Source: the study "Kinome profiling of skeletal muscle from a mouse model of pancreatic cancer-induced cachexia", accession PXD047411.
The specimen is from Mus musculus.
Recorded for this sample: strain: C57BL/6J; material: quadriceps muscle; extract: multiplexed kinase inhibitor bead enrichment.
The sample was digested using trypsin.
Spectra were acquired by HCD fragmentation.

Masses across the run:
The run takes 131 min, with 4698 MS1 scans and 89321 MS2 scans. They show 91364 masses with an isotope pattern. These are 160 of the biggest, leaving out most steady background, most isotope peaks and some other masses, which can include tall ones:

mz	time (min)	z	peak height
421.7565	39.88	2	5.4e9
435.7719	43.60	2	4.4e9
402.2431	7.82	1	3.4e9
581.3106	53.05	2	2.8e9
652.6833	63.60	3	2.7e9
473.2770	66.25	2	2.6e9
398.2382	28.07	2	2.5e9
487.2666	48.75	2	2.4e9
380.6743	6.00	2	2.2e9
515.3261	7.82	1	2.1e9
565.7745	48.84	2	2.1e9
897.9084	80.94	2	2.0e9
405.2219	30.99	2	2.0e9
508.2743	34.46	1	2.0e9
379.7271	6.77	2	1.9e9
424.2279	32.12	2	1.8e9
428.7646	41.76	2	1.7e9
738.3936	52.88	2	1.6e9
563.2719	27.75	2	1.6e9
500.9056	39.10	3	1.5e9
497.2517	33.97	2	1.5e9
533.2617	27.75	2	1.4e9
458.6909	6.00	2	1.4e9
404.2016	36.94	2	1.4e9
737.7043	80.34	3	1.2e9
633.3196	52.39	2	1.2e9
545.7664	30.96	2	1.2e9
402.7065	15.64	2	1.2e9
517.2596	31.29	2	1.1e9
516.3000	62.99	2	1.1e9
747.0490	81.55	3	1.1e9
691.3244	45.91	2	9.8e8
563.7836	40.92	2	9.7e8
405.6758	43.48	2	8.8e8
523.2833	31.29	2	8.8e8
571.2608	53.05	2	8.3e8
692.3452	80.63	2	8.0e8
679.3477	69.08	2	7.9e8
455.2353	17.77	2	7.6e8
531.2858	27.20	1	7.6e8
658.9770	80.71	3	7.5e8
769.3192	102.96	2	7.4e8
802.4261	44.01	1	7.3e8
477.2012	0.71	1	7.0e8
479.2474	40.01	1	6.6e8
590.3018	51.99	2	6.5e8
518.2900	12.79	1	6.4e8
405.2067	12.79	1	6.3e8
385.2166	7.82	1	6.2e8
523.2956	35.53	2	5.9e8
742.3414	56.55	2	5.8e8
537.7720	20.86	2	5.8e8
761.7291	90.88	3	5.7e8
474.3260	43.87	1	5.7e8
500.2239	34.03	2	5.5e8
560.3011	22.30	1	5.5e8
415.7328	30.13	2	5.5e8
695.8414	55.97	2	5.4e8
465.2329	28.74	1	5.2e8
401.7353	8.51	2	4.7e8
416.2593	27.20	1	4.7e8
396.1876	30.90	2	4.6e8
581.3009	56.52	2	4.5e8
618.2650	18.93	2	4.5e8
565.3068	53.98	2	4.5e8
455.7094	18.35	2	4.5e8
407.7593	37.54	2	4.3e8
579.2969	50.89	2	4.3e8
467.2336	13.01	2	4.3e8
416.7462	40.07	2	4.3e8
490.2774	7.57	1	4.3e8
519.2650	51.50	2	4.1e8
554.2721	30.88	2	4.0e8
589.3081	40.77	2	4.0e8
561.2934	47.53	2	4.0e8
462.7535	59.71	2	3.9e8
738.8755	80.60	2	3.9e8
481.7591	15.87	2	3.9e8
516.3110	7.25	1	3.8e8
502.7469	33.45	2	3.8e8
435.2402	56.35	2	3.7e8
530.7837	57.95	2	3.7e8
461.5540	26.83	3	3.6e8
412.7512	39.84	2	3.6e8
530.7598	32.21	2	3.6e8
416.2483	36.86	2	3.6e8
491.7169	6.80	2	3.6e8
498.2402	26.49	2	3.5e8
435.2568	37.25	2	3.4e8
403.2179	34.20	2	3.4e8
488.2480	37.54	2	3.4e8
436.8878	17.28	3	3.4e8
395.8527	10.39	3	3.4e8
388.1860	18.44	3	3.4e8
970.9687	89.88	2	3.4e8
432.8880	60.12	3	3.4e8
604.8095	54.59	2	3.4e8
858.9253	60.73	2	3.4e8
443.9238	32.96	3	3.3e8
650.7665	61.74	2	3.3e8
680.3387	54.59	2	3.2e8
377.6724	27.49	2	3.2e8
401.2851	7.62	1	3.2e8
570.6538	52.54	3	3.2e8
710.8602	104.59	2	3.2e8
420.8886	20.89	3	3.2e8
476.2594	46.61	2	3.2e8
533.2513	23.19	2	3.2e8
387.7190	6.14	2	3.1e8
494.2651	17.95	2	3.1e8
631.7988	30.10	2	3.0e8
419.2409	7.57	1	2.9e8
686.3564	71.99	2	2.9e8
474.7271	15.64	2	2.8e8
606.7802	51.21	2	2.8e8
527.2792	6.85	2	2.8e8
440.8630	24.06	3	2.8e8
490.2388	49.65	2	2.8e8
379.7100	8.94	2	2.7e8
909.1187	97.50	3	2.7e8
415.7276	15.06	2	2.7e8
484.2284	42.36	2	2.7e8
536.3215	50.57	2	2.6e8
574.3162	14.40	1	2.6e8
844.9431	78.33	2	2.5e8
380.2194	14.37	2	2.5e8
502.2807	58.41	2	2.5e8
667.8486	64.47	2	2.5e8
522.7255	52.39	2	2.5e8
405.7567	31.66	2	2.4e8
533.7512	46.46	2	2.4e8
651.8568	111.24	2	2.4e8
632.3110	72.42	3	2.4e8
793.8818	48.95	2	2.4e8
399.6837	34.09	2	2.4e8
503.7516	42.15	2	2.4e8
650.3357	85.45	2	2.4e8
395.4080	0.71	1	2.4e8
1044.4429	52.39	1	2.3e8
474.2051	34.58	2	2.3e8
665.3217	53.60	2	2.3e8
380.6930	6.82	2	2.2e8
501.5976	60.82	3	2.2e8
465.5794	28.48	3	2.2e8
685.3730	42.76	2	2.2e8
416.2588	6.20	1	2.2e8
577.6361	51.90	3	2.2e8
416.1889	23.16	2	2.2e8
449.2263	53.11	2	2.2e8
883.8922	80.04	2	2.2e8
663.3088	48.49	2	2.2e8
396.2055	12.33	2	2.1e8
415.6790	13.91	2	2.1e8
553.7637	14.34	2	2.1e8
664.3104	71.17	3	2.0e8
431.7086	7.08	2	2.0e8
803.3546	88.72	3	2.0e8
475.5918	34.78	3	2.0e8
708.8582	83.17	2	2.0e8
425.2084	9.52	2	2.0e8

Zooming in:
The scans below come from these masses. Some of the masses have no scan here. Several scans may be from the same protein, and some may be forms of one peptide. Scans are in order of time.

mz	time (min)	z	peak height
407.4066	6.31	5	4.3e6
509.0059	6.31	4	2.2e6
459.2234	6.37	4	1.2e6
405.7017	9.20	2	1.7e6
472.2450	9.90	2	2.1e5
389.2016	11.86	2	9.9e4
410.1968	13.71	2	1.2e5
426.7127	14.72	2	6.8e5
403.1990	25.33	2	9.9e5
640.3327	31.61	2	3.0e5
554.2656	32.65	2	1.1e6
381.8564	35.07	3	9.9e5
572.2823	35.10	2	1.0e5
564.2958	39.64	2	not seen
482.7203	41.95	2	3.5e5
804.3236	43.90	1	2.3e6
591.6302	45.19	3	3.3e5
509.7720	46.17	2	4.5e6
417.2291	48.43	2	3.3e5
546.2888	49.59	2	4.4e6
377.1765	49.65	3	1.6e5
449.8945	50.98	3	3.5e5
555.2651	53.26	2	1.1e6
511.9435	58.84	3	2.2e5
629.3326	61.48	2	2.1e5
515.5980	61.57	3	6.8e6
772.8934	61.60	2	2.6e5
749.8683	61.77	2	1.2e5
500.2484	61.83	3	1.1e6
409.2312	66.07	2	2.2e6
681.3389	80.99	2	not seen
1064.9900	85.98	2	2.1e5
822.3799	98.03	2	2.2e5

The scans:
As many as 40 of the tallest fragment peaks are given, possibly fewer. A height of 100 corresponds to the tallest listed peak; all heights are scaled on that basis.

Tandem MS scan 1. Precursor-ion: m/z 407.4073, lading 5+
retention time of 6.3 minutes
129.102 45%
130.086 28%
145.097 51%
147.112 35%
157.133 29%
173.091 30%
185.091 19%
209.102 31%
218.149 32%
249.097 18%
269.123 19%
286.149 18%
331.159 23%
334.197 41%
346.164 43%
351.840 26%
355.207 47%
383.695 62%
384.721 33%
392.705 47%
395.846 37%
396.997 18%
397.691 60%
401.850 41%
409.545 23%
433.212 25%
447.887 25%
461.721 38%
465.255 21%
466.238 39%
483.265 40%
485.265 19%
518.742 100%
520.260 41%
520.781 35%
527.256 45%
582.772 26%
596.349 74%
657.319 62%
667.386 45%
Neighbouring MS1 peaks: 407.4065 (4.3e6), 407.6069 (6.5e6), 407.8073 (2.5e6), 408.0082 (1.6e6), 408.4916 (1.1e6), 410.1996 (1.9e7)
Interpreted peaks: 147.112 y1 +K, 218.149 y2 +A, 355.207 y3 +H, 483.265 y4 +Q, 596.349 y5 +L, 667.386 y6 +A, 334.197 y6++, 384.721 y7++ +T, 286.149 b2 +ER, 520.260 b4 +PH, 657.319 b5 +H, 397.691 b6++ +H, 433.212 b7++ +A, 461.721 b8++ +G, 518.742 b9++ +N, 346.164 b9+++, 582.772 b10++ +Q, 129.102 y1-H2O, 130.086 y1-NH3, 465.255 y4-H2O, 466.238 y4-NH3, 269.123 b2-NH3, 145.097 int TA-CO, 173.091 int TA, 209.102 int HA, 331.159 int QTT
ID: ERPHHHAGNQTTALQHAK - 99%
From: Nebulin (Neb, A0A571BF46)

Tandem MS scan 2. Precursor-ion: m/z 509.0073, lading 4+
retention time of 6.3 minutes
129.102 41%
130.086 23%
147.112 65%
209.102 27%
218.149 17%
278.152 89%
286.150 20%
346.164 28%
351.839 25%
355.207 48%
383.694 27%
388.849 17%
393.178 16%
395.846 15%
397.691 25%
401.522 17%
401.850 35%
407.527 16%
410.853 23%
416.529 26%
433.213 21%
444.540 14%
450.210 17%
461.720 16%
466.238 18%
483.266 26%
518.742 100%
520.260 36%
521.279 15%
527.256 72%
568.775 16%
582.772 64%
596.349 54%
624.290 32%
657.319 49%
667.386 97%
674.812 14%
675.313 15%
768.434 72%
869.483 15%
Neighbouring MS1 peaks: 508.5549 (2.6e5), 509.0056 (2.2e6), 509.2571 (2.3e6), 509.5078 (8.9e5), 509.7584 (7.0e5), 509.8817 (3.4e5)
Same neutral mass as scan 1, in a different charge state and at about the same time. The peaks in common include scan 1's b9+++, b10++, y1, y2, y3, y4, y5 and y6.
Interpreted peaks: 147.112 y1 +K, 218.149 y2 +A, 355.207 y3 +H, 483.266 y4 +Q, 596.349 y5 +L, 667.386 y6 +A, 768.434 y7 +T, 869.483 y8 +T, 286.150 b2 +ER, 520.260 b4 +PH, 657.319 b5 +H, 397.691 b6++ +H, 433.213 b7++ +A, 461.720 b8++ +G, 518.742 b9++ +N, 346.164 b9+++, 582.772 b10++ +Q, 388.849 b10+++, 129.102 y1-H2O, 130.086 y1-NH3, 466.238 y4-NH3, 624.290 b11-H2O++, 674.812 b12-H2O++, 209.102 int HA, 675.313 b12-H2O++ 13C
ID: ERPHHHAGNQTTALQHAK - 98%
From: Nebulin (Neb, A0A571BF46)

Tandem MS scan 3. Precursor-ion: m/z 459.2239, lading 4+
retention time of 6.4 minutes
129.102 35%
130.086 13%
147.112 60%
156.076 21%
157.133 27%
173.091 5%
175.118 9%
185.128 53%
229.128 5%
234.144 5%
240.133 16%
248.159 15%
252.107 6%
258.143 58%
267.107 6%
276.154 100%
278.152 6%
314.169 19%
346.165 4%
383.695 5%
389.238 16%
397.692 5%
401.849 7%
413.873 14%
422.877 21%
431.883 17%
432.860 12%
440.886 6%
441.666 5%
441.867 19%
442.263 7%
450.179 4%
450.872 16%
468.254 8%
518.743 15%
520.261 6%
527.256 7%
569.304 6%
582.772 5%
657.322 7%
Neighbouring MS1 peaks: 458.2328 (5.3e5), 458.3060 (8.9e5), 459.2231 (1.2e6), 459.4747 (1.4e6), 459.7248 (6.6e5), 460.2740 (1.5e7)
Relative to scan 2, the neutral mass is about 199.13 Da lighter. Shared peaks include that scan's b4, b5, b6++, b9++, b9+++ and b10++. Shifted by that mass: that scan's y3 to 156.076 (y1 here), y6 to 468.254 (y4 here), y7 to 569.304 (y5 here).
Interpreted peaks: 156.076 y1 +H, 468.254 y4 +ALQ, 569.304 y5 +T, 520.261 b4, 657.322 b5 +H, 397.692 b6++ +H, 518.743 b9++ +AGN, 346.165 b9+++, 582.772 b10++ +Q, 267.107 y2-NH3
ID: ERPHHHAGNQTTALQH - 99%
From: Nebulin (Neb, A0A571BF46)

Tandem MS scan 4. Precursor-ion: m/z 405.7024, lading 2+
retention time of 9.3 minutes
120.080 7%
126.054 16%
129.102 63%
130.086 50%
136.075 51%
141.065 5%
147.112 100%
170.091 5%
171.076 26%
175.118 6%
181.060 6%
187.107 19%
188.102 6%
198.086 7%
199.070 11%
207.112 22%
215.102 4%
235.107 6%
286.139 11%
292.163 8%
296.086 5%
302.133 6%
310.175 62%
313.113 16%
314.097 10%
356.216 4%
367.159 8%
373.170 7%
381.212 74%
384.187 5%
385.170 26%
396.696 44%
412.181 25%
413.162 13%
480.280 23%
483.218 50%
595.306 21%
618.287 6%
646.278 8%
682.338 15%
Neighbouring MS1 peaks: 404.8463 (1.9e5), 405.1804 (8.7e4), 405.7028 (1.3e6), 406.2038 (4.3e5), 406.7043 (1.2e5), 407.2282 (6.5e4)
Interpreted peaks: 147.112 y1 +K, 310.175 y2 +Y, 381.212 y3 +A, 480.280 y4 +V, 595.306 y5 +D, 682.338 y6 +S, 129.102 y1-H2O, 130.086 y1-NH3, 292.163 y2-H2O, 198.086 b2-H2O, 199.070 b2-NH3, 313.113 b3-H2O, 314.097 b3-NH3, 412.181 b4-H2O, 413.162 b4-NH3, 483.218 b5-H2O, 646.278 b6-H2O, 188.102 a2, 396.696 p-H2O++, 187.107 int DV-CO, 207.112 int AY-CO, 215.102 int DV, 235.107 int AY, 286.139 int DVA, 302.133 int SDV, 373.170 int SDVA, 136.075 immonium Y
ID: QSDVAYK - 99%
From: Nebulin (Neb, A0A571BF46)

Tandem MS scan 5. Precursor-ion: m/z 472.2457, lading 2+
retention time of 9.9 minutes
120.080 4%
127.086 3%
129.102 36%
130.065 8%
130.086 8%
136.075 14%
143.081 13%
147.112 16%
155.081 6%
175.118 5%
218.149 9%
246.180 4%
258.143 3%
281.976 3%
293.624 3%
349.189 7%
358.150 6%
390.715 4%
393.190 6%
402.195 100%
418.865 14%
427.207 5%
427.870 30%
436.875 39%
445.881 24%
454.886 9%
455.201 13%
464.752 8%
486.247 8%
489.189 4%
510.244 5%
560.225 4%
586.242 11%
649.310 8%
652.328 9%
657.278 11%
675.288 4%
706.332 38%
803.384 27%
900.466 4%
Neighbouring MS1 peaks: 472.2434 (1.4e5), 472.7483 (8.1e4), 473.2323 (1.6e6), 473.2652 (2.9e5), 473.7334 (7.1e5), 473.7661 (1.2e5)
Interpreted peaks: 147.112 y1 +K, 652.328 y5, 390.715 y6++ +K, 129.102 y1-H2O, 130.086 y1-NH3, 258.143 y2-NH3, 120.080 immonium F, 136.075 immonium Y
ID: YKETFQK - 90%
From: Nebulin (Neb, A0A571BF46)
Another precursor seems to contribute: AAPGYHMAK (2+, m/z 473.23): 143.081 b2, 218.149 y2, 349.189 y3, 486.247 y4, 649.310 y5, 706.332 y6, 803.384 y7

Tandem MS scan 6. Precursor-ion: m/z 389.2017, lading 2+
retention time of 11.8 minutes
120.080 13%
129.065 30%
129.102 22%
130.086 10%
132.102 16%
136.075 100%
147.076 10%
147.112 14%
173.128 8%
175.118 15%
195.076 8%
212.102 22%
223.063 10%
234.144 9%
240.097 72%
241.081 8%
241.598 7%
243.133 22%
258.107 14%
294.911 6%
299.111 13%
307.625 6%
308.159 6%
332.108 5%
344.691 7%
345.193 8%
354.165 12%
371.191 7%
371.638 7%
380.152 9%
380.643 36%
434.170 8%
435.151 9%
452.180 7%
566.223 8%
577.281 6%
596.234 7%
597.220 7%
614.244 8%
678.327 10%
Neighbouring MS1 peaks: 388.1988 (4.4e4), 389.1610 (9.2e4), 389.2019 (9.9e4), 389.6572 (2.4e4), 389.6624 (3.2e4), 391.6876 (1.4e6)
Interpreted peaks: 147.112 y1 +K, 234.144 y2 +S, 577.281 y5 +DDI, 678.327 y6 +T, 129.102 y1-H2O, 130.086 y1-NH3, 173.128 a2
ID: VTDDISK - 90%
From: Nebulin (Neb, A0A571BF46)

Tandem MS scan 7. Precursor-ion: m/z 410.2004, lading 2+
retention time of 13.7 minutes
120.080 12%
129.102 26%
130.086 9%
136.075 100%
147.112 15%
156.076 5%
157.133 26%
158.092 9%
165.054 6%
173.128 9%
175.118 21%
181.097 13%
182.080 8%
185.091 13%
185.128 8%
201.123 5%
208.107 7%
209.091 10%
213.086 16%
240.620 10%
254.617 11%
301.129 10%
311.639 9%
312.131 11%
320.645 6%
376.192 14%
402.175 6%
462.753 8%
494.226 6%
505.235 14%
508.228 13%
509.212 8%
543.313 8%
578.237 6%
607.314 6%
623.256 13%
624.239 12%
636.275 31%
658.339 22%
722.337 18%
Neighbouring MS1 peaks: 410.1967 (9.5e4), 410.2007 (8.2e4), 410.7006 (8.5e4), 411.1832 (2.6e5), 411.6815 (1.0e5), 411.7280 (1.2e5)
Interpreted peaks: 147.112 y1 +K, 494.226 y4 +EM(ox)A, 607.314 y5 +I, 722.337 y6 +D, 213.086 b2 +PD, 129.102 y1-H2O, 130.086 y1-NH3, 201.123 y2-NH3, 543.313 y5-CH4SO, 658.339 y6-CH4SO, 185.091 a2
ID: PDIEM(ox)AK - 99%
From: Nebulin (Neb, A0A571BF46)

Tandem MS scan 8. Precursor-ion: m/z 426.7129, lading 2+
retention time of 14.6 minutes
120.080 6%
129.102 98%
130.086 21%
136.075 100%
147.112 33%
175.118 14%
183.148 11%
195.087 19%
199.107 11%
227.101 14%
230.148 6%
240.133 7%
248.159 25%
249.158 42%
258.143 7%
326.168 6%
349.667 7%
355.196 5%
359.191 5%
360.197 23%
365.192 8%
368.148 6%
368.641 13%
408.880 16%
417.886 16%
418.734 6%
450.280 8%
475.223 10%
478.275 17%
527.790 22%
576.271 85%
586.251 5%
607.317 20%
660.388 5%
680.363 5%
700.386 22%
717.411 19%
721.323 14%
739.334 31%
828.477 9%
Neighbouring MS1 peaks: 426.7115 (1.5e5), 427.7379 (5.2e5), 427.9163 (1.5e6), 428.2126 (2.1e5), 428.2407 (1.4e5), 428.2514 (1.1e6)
Interpreted peaks: 175.118 y1 +R, 360.197 y3 +NA, 475.223 y4 +D, 576.271 y5 +T, 739.334 y6 +Y, 721.323 y6-H2O, 249.158 a2, 136.075 immonium Y
ID: LYTDNAR - 99%
From: Nebulin (Neb, A0A571BF46)

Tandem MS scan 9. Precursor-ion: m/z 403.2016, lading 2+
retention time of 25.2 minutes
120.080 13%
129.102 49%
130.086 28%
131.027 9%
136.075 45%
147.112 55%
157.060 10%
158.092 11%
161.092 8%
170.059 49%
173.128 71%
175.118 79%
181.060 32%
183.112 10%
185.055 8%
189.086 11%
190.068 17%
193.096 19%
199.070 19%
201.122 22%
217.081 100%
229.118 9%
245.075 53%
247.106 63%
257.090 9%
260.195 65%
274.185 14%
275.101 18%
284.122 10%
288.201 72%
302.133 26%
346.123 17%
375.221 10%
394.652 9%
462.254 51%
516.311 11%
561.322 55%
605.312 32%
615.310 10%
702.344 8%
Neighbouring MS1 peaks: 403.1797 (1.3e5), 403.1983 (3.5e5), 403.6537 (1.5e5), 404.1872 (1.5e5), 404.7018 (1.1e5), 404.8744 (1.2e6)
Interpreted peaks: 147.112 y1 +K, 260.195 y2 +L, 375.221 y3 +D, 462.254 y4 +S, 561.322 y5 +V, 245.075 b2 +DE, 129.102 y1-H2O, 130.086 y1-NH3, 217.081 a2, 284.122 int VSD-H2O, 302.133 int VSD
ID: DEVSDLK - 99%
From: Nebulin (Neb, A0A571BF46)

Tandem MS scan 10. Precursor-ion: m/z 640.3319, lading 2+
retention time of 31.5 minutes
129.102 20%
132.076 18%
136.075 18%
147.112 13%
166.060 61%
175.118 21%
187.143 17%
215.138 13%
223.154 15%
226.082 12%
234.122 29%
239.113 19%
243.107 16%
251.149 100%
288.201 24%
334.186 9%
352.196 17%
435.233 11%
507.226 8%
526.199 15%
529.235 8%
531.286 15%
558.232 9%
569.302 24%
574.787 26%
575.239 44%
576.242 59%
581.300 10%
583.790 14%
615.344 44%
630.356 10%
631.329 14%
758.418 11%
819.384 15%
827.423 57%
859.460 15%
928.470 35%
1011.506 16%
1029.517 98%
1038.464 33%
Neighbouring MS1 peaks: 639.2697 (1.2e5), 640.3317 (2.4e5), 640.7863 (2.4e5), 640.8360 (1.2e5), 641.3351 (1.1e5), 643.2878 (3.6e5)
Interpreted peaks: 175.118 y1 +R, 288.201 y2 +I, 615.344 y5 +TPE, 827.423 y7 +PD, 928.470 y8 +T, 1029.517 y9 +T, 583.790 y10++ +H, 251.149 b2 +IH, 352.196 b3 +T, 1011.506 y9-H2O, 574.787 y10-H2O++, 334.186 b3-H2O, 435.233 b4-H2O, 223.154 a2, 631.329 p-H2O++, 239.113 int HT
ID: IHTTPDTPEIR - 99%
From: Nebulin (Neb, A0A571BF46)

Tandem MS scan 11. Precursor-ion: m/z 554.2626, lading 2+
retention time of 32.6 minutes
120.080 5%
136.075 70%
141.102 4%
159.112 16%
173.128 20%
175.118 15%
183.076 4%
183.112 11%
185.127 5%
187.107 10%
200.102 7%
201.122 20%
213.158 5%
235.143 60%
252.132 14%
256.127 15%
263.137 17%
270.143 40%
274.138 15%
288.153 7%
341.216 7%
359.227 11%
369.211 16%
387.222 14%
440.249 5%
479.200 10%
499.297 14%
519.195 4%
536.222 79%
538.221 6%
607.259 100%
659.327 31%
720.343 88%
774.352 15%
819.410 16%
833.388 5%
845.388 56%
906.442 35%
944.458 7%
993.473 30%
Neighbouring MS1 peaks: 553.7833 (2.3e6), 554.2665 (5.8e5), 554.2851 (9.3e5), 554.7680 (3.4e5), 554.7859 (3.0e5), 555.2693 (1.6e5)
Interpreted peaks: 175.118 y1 +R, 499.297 y4 +PIN, 659.327 y5 +C(cam), 774.352 y6 +D, 845.388 y7 +A, 944.458 y8 +V, 263.137 b2 +YV, 235.143 a2, 136.075 immonium Y
ID: YVADC(cam)PINR - 99%
From: Nebulin (Neb, A0A571BF46)
Another precursor seems to contribute: ISSVLAGGSC(cam)R (2+, m/z 553.78): 201.122 b2, 288.153 b3, 387.222 b4, 479.200 y4, 536.222 y5, 607.259 y6, 720.343 y7, 819.410 y8, 906.442 y9, 993.473 y10

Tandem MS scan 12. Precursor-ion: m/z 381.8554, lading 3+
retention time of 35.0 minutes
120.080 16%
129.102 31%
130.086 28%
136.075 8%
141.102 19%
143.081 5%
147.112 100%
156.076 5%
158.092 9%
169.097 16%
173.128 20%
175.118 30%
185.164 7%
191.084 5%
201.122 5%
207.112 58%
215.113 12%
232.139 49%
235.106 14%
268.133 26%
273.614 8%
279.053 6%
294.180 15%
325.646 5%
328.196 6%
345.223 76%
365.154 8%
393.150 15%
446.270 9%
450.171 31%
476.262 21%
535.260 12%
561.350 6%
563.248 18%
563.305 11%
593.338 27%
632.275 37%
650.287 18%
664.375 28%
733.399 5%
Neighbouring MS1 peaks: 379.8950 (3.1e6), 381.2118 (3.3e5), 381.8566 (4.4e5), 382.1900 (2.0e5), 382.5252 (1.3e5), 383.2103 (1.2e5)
Interpreted peaks: 175.118 y1 +R, 232.139 y2 +G, 345.223 y3 +L, 476.262 y4 +M, 733.399 y7 +GLS, 158.092 y1-NH3, 215.113 y2-NH3, 328.196 y3-NH3, 393.150 b4-H2O, 450.171 b5-H2O, 650.287 b7-H2O, 325.646 b7-H2O++
ID: EGSHGLSMLGR - 99%
From: Nebulin (Neb, A0A571BF46)

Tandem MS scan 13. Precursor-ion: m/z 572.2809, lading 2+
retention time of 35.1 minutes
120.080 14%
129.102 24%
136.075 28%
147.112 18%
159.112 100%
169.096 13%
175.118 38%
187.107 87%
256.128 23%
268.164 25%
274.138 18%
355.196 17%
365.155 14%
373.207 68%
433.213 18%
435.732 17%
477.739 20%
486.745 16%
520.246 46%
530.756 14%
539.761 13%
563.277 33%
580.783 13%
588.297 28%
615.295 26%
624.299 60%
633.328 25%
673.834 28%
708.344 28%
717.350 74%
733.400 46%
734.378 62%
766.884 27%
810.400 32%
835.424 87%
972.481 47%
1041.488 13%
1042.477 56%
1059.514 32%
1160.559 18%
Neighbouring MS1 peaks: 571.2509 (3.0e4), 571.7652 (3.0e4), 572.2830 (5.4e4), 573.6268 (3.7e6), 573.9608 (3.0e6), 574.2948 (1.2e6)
Interpreted peaks: 175.118 y1 +R, 733.400 y7, 435.732 y8++ +H, 563.277 p-H2O++
ID: EGSHGLSMLGR - 75%; anything else - 25%
From: Nebulin (Neb, A0A571BF46), if the peptide is right

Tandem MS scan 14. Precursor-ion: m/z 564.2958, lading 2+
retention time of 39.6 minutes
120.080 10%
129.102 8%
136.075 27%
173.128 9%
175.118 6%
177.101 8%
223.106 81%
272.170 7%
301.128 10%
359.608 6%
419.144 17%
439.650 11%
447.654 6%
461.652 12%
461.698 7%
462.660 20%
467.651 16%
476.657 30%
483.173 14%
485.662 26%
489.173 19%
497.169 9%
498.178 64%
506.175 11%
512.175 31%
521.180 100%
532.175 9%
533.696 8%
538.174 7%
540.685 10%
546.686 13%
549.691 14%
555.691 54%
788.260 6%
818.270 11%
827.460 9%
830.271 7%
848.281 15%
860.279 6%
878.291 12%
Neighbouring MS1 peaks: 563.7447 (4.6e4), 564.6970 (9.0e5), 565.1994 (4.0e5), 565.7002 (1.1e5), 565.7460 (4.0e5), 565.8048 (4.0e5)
Interpreted peaks: 175.118 y1 +R, 272.170 y2 +P, 827.460 y7, 301.128 b2 +YH, 136.075 immonium Y
ID: YHLVVDEPR - 90%
From: Nebulin (Neb, A0A571BF46)

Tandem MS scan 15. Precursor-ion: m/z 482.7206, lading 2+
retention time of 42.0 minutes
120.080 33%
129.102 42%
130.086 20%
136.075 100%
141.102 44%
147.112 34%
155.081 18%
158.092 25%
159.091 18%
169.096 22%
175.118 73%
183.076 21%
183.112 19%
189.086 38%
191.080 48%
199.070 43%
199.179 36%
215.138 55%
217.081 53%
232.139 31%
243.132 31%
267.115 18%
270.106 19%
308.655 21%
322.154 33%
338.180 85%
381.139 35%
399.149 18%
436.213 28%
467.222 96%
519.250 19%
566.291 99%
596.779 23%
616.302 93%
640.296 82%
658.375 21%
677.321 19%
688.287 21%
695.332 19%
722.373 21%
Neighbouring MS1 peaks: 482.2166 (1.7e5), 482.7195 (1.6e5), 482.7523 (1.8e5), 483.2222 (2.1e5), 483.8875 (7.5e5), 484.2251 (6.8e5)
Interpreted peaks: 175.118 y1 +R, 338.180 y2 +Y, 467.222 y3 +E, 566.291 y4 +V, 695.332 y5 +E, 183.076 b2 +(pyro)-QA, 270.106 b3 +S, 399.149 b4 +E, 158.092 y1-NH3, 677.321 y5-H2O, 381.139 b4-H2O, 155.081 a2, 136.075 immonium Y
ID: (pyro)-QASEVEYR - 99%
From: Nebulin (Neb, A0A571BF46)

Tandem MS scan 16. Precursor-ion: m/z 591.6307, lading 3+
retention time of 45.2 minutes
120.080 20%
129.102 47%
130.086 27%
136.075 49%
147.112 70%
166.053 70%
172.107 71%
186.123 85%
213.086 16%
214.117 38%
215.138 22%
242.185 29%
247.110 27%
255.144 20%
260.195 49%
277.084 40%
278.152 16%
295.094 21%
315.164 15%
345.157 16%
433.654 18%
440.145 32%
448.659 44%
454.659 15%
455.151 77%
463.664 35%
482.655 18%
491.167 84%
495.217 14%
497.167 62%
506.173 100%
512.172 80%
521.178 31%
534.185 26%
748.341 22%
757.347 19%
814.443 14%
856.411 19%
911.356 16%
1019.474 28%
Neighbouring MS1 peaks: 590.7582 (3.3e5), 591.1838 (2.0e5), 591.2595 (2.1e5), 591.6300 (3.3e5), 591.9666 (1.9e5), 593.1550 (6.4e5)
Interpreted peaks: 147.112 y1 +K, 260.195 y2 +I, 814.443 y7, 495.217 b4, 757.347 b13++, 129.102 y1-H2O, 130.086 y1-NH3, 242.185 y2-H2O, 748.341 b13-H2O++, 136.075 immonium Y
ID: EN(deam)LHYTTVADRPDIK - 75%; anything else - 25%
From: Nebulin (Neb, A0A571BF46), if the peptide is right

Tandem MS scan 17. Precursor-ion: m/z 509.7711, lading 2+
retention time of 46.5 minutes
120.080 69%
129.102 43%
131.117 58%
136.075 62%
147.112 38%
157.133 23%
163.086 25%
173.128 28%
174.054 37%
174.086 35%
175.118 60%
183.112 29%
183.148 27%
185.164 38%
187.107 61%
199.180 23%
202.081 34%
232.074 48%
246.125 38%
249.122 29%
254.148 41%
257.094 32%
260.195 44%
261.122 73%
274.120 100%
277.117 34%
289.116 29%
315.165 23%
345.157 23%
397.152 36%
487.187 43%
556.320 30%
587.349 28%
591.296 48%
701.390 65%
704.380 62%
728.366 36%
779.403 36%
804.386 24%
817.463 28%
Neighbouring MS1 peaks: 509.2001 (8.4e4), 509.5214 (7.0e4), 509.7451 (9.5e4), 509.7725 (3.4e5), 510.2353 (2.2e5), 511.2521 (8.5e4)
Interpreted peaks: 147.112 y1 +K, 260.195 y2 +L, 591.296 y5 +ESD, 704.380 y6 +I, 817.463 y7 +L, 202.081 b2 +NS, 315.165 b3 +L, 129.102 y1-H2O, 174.086 a2
ID: NSLIESDLK - 99%
From: Nebulin (Neb, A0A571BF46)

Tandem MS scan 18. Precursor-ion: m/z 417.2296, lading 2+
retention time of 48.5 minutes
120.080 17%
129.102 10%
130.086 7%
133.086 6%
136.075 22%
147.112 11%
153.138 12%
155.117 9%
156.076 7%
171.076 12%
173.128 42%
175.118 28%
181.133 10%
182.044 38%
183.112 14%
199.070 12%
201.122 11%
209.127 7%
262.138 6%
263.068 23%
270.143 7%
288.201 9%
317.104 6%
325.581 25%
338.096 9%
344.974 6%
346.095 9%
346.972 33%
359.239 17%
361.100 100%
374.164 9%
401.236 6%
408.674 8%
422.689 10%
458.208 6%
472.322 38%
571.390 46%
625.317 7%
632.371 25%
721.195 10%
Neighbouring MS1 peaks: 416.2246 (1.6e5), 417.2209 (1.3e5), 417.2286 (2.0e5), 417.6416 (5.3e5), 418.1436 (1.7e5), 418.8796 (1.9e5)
Interpreted peaks: 175.118 y1 +R, 288.201 y2 +L, 359.239 y3 +A, 472.322 y4 +L, 571.390 y5 +V, 263.068 b2 +DM(ox), 199.070 b2-CH4SO
ID: DM(ox)VLALR - 99%
From: Nebulin (Neb, A0A571BF46)

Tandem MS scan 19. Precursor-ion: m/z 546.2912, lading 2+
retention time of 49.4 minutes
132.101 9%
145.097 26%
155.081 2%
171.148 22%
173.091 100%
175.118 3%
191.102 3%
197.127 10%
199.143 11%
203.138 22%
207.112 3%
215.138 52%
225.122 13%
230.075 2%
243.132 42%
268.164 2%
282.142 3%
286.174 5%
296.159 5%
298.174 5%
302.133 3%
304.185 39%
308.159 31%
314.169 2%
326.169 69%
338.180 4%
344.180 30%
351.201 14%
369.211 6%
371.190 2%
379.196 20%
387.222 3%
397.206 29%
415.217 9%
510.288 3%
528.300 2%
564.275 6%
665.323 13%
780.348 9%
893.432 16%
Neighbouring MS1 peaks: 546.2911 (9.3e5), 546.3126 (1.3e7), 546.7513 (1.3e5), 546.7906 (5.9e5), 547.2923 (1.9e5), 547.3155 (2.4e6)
Interpreted peaks: 175.118 y1 +R, 338.180 y2 +Y, 564.275 y4 +PE, 665.323 y5 +T, 780.348 y6 +D, 893.432 y7 +L, 199.143 b2 +VV, 528.300 b5 +LDT, 510.288 b5-H2O, 171.148 a2
ID: VVLDTPEYR - 90%
From: Nebulin (Neb, A0A571BF46)

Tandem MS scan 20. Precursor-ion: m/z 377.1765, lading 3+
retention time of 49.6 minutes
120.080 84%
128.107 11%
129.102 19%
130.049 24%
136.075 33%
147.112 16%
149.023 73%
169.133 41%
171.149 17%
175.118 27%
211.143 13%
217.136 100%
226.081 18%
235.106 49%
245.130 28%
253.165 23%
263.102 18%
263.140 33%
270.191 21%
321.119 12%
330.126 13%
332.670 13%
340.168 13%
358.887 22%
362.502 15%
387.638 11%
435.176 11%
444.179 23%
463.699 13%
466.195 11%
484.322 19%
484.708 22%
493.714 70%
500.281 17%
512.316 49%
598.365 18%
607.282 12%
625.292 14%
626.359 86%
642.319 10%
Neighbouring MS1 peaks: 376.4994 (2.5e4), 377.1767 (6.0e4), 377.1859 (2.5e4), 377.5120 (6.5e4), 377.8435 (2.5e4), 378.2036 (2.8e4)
Interpreted peaks: none
ID: no reliable match

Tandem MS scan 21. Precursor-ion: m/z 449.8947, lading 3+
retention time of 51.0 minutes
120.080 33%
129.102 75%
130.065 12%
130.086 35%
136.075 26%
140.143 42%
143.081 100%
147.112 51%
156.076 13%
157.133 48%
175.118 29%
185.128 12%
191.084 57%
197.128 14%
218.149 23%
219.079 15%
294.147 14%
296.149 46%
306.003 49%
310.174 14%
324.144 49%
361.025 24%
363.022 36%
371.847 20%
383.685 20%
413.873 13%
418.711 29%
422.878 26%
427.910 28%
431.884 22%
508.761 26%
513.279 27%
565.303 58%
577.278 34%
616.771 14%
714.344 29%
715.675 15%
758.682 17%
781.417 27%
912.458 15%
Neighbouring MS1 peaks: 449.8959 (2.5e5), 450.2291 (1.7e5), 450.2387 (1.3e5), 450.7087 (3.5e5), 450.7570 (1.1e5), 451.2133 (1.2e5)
Interpreted peaks: 147.112 y1 +K, 218.149 y2 +A, 508.761 y9++, 565.303 y10++ +L, 219.079 b2 +SM, 129.102 y1-H2O, 130.086 y1-NH3, 191.084 a2
ID: SMLGRPDIEMAK - 85%; anything else - 15%
From: Nebulin (Neb, A0A571BF46)

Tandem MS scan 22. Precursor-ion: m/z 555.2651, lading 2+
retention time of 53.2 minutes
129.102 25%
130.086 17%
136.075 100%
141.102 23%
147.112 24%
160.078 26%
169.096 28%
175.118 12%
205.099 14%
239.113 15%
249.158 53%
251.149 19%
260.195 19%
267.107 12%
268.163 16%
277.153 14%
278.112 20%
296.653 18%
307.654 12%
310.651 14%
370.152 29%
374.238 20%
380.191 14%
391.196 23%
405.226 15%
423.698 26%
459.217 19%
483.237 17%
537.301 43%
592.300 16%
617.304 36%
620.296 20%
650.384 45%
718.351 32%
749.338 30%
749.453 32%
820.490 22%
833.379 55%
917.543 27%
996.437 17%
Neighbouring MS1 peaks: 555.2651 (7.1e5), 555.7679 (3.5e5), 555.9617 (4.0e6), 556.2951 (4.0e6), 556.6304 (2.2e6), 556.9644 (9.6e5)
Interpreted peaks: 175.118 y1 +R, 405.226 y3 +MV, 617.304 y5 +PD, 718.351 y6 +T, 833.379 y7 +D, 996.437 y8 +Y, 277.153 b2 +LY, 249.158 a2, 136.075 immonium Y
ID: LYDTPDMVR - 99%
From: Nebulin (Neb, A0A571BF46)

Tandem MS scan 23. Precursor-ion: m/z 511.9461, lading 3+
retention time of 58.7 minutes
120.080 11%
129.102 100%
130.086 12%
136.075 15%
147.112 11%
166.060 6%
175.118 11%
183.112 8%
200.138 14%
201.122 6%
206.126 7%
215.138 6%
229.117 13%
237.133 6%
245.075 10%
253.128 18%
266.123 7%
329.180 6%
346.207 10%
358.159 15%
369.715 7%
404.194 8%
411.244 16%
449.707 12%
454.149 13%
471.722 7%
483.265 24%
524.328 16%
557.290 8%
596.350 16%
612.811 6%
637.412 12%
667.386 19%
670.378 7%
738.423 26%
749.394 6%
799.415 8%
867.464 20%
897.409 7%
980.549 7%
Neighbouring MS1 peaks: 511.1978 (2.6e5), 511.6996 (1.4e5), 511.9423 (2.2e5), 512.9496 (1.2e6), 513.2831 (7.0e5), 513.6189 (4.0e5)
Interpreted peaks: 175.118 y1 +R, 411.244 y3 +HV, 206.126 y3++, 524.328 y4 +L, 637.412 y5 +L, 897.409 b8
ID: TTIHDTPMLLHVR - 65%; anything else - 35%
From: Nebulin (Neb, A0A571BF46), if the peptide is right

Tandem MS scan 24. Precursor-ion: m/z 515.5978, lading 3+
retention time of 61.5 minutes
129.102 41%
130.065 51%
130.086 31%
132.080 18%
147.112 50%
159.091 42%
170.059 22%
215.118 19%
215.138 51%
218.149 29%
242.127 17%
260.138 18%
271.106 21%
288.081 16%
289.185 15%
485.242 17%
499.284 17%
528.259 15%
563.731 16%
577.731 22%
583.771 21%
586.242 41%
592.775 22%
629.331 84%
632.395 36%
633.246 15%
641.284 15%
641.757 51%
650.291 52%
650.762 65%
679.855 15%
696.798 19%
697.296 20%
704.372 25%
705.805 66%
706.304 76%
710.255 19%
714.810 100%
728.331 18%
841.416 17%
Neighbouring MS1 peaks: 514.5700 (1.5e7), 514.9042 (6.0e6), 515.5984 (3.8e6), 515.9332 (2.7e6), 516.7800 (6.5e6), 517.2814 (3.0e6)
Interpreted peaks: 147.112 y1 +K, 218.149 y2 +A, 289.185 y3 +A, 629.331 y11++, 679.855 y12++ +T, 129.102 y1-H2O, 130.086 y1-NH3, 260.138 a2, 728.331 int PDRPDF, 159.091 immonium W
ID: WTPDRPDFIQAAK - 90%
From: Nebulin (Neb, A0A571BF46)

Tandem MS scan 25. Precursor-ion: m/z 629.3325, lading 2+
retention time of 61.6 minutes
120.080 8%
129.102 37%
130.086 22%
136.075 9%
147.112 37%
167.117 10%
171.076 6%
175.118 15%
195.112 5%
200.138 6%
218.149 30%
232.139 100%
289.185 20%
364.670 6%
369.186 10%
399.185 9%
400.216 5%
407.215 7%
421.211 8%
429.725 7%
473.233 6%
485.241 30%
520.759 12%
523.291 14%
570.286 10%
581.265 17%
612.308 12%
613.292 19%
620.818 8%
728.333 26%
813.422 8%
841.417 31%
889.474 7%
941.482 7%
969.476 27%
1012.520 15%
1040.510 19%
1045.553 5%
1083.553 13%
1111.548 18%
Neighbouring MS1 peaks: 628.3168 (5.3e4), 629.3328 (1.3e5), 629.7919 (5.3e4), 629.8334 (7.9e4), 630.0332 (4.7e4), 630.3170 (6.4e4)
Compared with scan 24, this peptide measures about 287.12 Da lighter. Recurring here: scan 24's y1, y2 and y3.
Interpreted peaks: 147.112 y1 +K, 218.149 y2 +A, 289.185 y3 +A, 889.474 y8, 523.291 y9++ +R, 369.186 b3 +PDR, 581.265 b5 +PD, 728.333 b6 +F, 364.670 b6++, 841.417 b7 +I, 421.211 b7++, 969.476 b8 +Q, 485.241 b8++, 1040.510 b9 +A, 520.759 b9++, 1111.548 b10 +A, 129.102 y1-H2O, 130.086 y1-NH3, 200.138 y2-H2O, 400.216 y4-NH3, 813.422 a7, 941.482 a8, 1012.520 a9, 1083.553 a10, 620.818 p-NH3++, 120.080 immonium F
ID: PDRPDFIQAAK - 99%
From: Nebulin (Neb, A0A571BF46)

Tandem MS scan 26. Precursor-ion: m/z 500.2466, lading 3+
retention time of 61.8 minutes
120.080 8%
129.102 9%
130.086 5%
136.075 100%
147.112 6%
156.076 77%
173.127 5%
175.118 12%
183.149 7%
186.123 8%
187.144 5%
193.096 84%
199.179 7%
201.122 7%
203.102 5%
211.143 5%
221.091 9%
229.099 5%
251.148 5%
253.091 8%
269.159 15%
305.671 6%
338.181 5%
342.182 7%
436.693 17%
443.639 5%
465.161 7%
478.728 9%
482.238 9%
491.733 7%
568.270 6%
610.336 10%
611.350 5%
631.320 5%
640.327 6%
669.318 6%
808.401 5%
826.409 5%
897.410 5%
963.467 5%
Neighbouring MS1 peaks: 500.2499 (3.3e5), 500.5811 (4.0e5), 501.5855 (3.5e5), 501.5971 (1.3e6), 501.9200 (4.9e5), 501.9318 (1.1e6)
Interpreted peaks: 156.076 y1 +H, 269.159 y2 +L, 610.336 y5 +PML, 305.671 y5++, 826.409 y7 +DT, 963.467 y8 +H, 482.238 y8++, 221.091 b2 +GY, 251.148 y2-H2O, 808.401 y7-H2O, 193.096 a2, 203.102 int TT, 229.099 int PM, 253.091 int HD, 342.182 int PML, 136.075 immonium Y
ID: GYTTIHDTPMLLH - 99%
From: Nebulin (Neb, A0A571BF46)

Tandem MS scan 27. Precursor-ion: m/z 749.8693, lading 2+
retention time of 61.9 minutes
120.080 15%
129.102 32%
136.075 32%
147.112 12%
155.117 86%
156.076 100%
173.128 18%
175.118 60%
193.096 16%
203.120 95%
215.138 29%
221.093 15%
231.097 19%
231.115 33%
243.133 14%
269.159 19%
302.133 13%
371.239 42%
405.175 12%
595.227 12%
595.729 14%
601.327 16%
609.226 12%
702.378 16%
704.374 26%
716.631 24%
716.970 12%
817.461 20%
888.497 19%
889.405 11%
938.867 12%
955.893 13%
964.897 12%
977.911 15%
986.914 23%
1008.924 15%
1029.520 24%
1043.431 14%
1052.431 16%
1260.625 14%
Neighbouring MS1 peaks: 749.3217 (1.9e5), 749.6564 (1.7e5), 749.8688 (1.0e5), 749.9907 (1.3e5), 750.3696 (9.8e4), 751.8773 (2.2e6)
The same neutral mass as scan 26, at another charge and at about the same time. The peaks in common include scan 26's b2, y1 and y2.
Interpreted peaks: 156.076 y1 +H, 269.159 y2 +L, 221.093 b2 +GY, 889.405 b8, 1260.625 y11-H2O, 405.175 b4-H2O, 193.096 a2, 136.075 immonium Y
ID: GYTTIHDTPMLLH - 60%; anything else - 40%
From: Nebulin (Neb, A0A571BF46), if the peptide is right

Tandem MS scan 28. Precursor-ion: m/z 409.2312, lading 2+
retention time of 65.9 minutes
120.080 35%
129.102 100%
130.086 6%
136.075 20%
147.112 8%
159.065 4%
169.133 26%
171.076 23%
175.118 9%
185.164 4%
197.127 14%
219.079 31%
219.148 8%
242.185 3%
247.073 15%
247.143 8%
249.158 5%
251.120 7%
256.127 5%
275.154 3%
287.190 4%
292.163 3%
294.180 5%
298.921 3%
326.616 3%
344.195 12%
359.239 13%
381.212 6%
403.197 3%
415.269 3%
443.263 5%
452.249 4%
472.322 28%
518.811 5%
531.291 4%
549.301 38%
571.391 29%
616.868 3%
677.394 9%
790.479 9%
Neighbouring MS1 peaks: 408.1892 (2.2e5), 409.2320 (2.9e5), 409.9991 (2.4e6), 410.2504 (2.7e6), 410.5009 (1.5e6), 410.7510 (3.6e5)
Compared with scan 18, the neutral mass is about 16.00 Da lighter. Recurring here: scan 18's y1, y3, y4 and y5. Moved by the same mass: scan 18's b2 to 247.073.
Interpreted peaks: 175.118 y1 +R, 359.239 y3 +AL, 472.322 y4 +L, 571.391 y5 +V, 247.073 b2 +DM, 219.079 a2
ID: DMVLALR - 95%
From: Nebulin (Neb, A0A571BF46)
Another precursor seems to contribute: LYKPVFVLKPASFK (4+, m/z 410.00): 147.112 y1, 294.180 y2, 381.212 y3, 452.249 y4, 549.301 y5, 677.394 y6, 790.479 y7

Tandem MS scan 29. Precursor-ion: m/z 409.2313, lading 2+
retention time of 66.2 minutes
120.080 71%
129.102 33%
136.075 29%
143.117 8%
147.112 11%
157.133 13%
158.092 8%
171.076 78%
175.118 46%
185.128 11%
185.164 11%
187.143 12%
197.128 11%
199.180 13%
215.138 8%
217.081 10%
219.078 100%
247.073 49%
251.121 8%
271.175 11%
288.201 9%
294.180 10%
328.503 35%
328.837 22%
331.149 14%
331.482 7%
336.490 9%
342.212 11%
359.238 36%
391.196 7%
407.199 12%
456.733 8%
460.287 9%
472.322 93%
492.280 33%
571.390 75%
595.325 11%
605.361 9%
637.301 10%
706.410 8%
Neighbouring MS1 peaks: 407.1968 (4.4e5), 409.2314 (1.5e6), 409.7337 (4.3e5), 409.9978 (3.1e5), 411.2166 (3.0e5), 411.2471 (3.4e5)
Same precursor as scan 28 and at about the same time. Recurring here: scan 28's b2, y1, y3, y4 and y5.
Interpreted peaks: 175.118 y1 +R, 288.201 y2 +L, 359.238 y3 +A, 472.322 y4 +L, 571.390 y5 +V, 247.073 b2 +DM, 158.092 y1-NH3, 271.175 y2-NH3, 342.212 y3-NH3, 219.078 a2, 157.133 int LA-CO, 185.128 int LA
ID: DMVLALR - 99%
From: Nebulin (Neb, A0A571BF46)

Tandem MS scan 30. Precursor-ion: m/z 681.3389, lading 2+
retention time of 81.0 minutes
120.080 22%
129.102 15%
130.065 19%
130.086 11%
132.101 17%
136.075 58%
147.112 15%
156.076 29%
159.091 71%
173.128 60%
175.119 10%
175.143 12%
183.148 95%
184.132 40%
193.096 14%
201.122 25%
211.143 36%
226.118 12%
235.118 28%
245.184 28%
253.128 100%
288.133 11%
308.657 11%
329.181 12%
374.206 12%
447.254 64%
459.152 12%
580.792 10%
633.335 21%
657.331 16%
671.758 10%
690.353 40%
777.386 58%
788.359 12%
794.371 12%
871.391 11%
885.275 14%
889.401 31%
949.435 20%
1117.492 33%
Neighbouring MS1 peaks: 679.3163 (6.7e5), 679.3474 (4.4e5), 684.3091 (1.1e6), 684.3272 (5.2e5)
Interpreted peaks: 132.101 y1 +L, 245.184 y2 +L, 788.359 b7, 889.401 b8 +T, 1117.492 b10 +PM, 871.391 b8-H2O, 193.096 a2, 136.075 immonium Y
ID: GYTTIHDTPMLL - 80%; anything else - 20%
From: Nebulin (Neb, A0A571BF46), if the peptide is right

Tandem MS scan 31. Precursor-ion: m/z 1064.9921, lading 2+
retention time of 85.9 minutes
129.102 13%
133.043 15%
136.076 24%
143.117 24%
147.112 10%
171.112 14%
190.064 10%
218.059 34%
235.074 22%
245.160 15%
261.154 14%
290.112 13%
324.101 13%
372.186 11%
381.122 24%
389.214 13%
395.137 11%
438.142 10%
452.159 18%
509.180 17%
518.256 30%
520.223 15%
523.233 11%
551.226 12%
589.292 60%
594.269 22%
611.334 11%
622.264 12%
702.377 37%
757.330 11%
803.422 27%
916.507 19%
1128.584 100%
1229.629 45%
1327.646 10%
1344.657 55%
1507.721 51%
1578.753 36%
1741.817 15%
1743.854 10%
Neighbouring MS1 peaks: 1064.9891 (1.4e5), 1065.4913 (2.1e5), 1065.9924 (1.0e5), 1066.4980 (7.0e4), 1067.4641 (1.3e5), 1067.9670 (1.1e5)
Interpreted peaks: 147.112 y1 +K, 261.154 y2 +N, 389.214 y3 +Q, 518.256 y4 +E, 589.292 y5 +A, 702.377 y6 +L, 803.422 y7 +T, 916.507 y8 +L, 1128.584 y10 +PD, 1229.629 y11 +T, 1344.657 y12 +D, 1507.721 y13 +Y, 1578.753 y14 +A, 1741.817 y15 +Y, 171.112 b2 +GI, 551.226 b5 +GC(cam)Y, 622.264 b6 +A, 129.102 y1-H2O, 372.186 y3-NH3, 1327.646 y12-NH3, 143.117 a2, 523.233 a5, 594.269 a6, 190.064 int GC(cam)-CO, 218.059 int GC(cam), 324.101 int C(cam)Y, 381.122 int GC(cam)Y, 395.137 int C(cam)YA, 452.159 int GC(cam)YA, 611.334 int PDLTLA, 133.043 immonium C(cam), 136.076 immonium Y
ID: GIGC(cam)YAYDTPDLTLAEQNK - 99%
From: Nebulin (Neb, A0A571BF46)

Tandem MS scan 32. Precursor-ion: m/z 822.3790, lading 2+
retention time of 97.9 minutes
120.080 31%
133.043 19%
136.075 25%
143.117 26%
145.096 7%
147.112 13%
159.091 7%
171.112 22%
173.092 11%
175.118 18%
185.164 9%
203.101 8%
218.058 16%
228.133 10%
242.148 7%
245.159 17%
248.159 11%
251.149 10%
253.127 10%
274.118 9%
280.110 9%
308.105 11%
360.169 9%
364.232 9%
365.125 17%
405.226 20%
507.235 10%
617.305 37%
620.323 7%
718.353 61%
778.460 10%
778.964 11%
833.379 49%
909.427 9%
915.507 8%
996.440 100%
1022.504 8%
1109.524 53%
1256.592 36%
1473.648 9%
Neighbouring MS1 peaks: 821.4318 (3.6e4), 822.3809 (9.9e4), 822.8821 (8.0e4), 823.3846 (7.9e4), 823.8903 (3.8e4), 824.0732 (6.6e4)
Compared with scan 22, this peptide measures about 534.23 Da heavier. The peaks in common include that scan's y1, y3, y5, y6, y7 and y8.
Interpreted peaks: 175.118 y1 +R, 405.226 y3 +MV, 617.305 y5 +PD, 718.353 y6 +T, 833.379 y7 +D, 996.440 y8 +Y, 1109.524 y9 +L, 1256.592 y10 +F, 1473.648 y12 +GC(cam), 171.112 b2 +GL, 228.133 b3 +G, 143.117 a2, 218.058 int GC(cam), 280.110 int C(cam)F-CO, 308.105 int C(cam)F, 365.125 int GC(cam)F, 120.080 immonium F, 133.043 immonium C(cam), 136.075 immonium Y
ID: GLGC(cam)FLYDTPDMVR - 99%
From: Nebulin (Neb, A0A571BF46)

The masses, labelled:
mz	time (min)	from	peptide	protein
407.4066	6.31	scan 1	ERPHHHAGNQTTALQHAK	Neb
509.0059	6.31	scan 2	ERPHHHAGNQTTALQHAK	Neb
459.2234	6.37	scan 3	ERPHHHAGNQTTALQH	Neb
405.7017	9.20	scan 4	QSDVAYK	Neb
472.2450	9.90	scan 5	YKETFQK	Neb
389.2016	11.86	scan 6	VTDDISK	Neb
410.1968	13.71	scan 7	PDIEM(ox)AK	Neb
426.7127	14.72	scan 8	LYTDNAR	Neb
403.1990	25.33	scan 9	DEVSDLK	Neb
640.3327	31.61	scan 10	IHTTPDTPEIR	Neb
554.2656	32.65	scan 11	YVADC(cam)PINR	Neb
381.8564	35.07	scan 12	EGSHGLSMLGR	Neb
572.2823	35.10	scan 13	EGSHGLSMLGR (uncertain)	Neb, if the peptide is right
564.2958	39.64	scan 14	YHLVVDEPR	Neb
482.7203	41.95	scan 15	(pyro)-QASEVEYR	Neb
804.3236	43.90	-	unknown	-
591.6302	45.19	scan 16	EN(deam)LHYTTVADRPDIK (uncertain)	Neb, if the peptide is right
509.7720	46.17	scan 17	NSLIESDLK	Neb
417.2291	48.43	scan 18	DM(ox)VLALR	Neb
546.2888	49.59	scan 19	VVLDTPEYR	Neb
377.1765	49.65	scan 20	unknown	-
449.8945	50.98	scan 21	SMLGRPDIEMAK	Neb
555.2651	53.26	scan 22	LYDTPDMVR	Neb
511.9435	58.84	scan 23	TTIHDTPMLLHVR (uncertain)	Neb, if the peptide is right
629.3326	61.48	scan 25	PDRPDFIQAAK	Neb
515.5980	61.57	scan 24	WTPDRPDFIQAAK	Neb
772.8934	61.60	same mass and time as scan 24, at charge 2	WTPDRPDFIQAAK	Neb
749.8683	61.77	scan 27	GYTTIHDTPMLLH (uncertain)	Neb, if the peptide is right
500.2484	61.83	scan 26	GYTTIHDTPMLLH	Neb
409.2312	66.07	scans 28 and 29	DMVLALR	Neb
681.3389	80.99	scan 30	GYTTIHDTPMLL (uncertain)	Neb, if the peptide is right
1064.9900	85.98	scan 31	GIGC(cam)YAYDTPDLTLAEQNK	Neb
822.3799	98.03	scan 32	GLGC(cam)FLYDTPDMVR	Neb

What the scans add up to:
- Scans 1, 2, 3, 4, 5, 6, 7, 8, 9, 10, 11, 12, 14, 15, 17, 18, 19, 21, 22, 24, 25, 26, 28, 29, 31 and 32: 23 peptides of Nebulin (Neb, A0A571BF46). These scans cover residues 5756-5766, 5824-5837, 5849-5855, 5863-5871, 5927-5944, 5990-5996, 6016-6022, 6069-6087, 6108-6116, 6141-6149, 6211-6223, 6229-6235, 6284-6296, 6325-6340, 6445-6451, 6478-6485 and 6491-6508 of its 7488 residues. Scans 13, 16, 23, 27 and 30 may belong here too.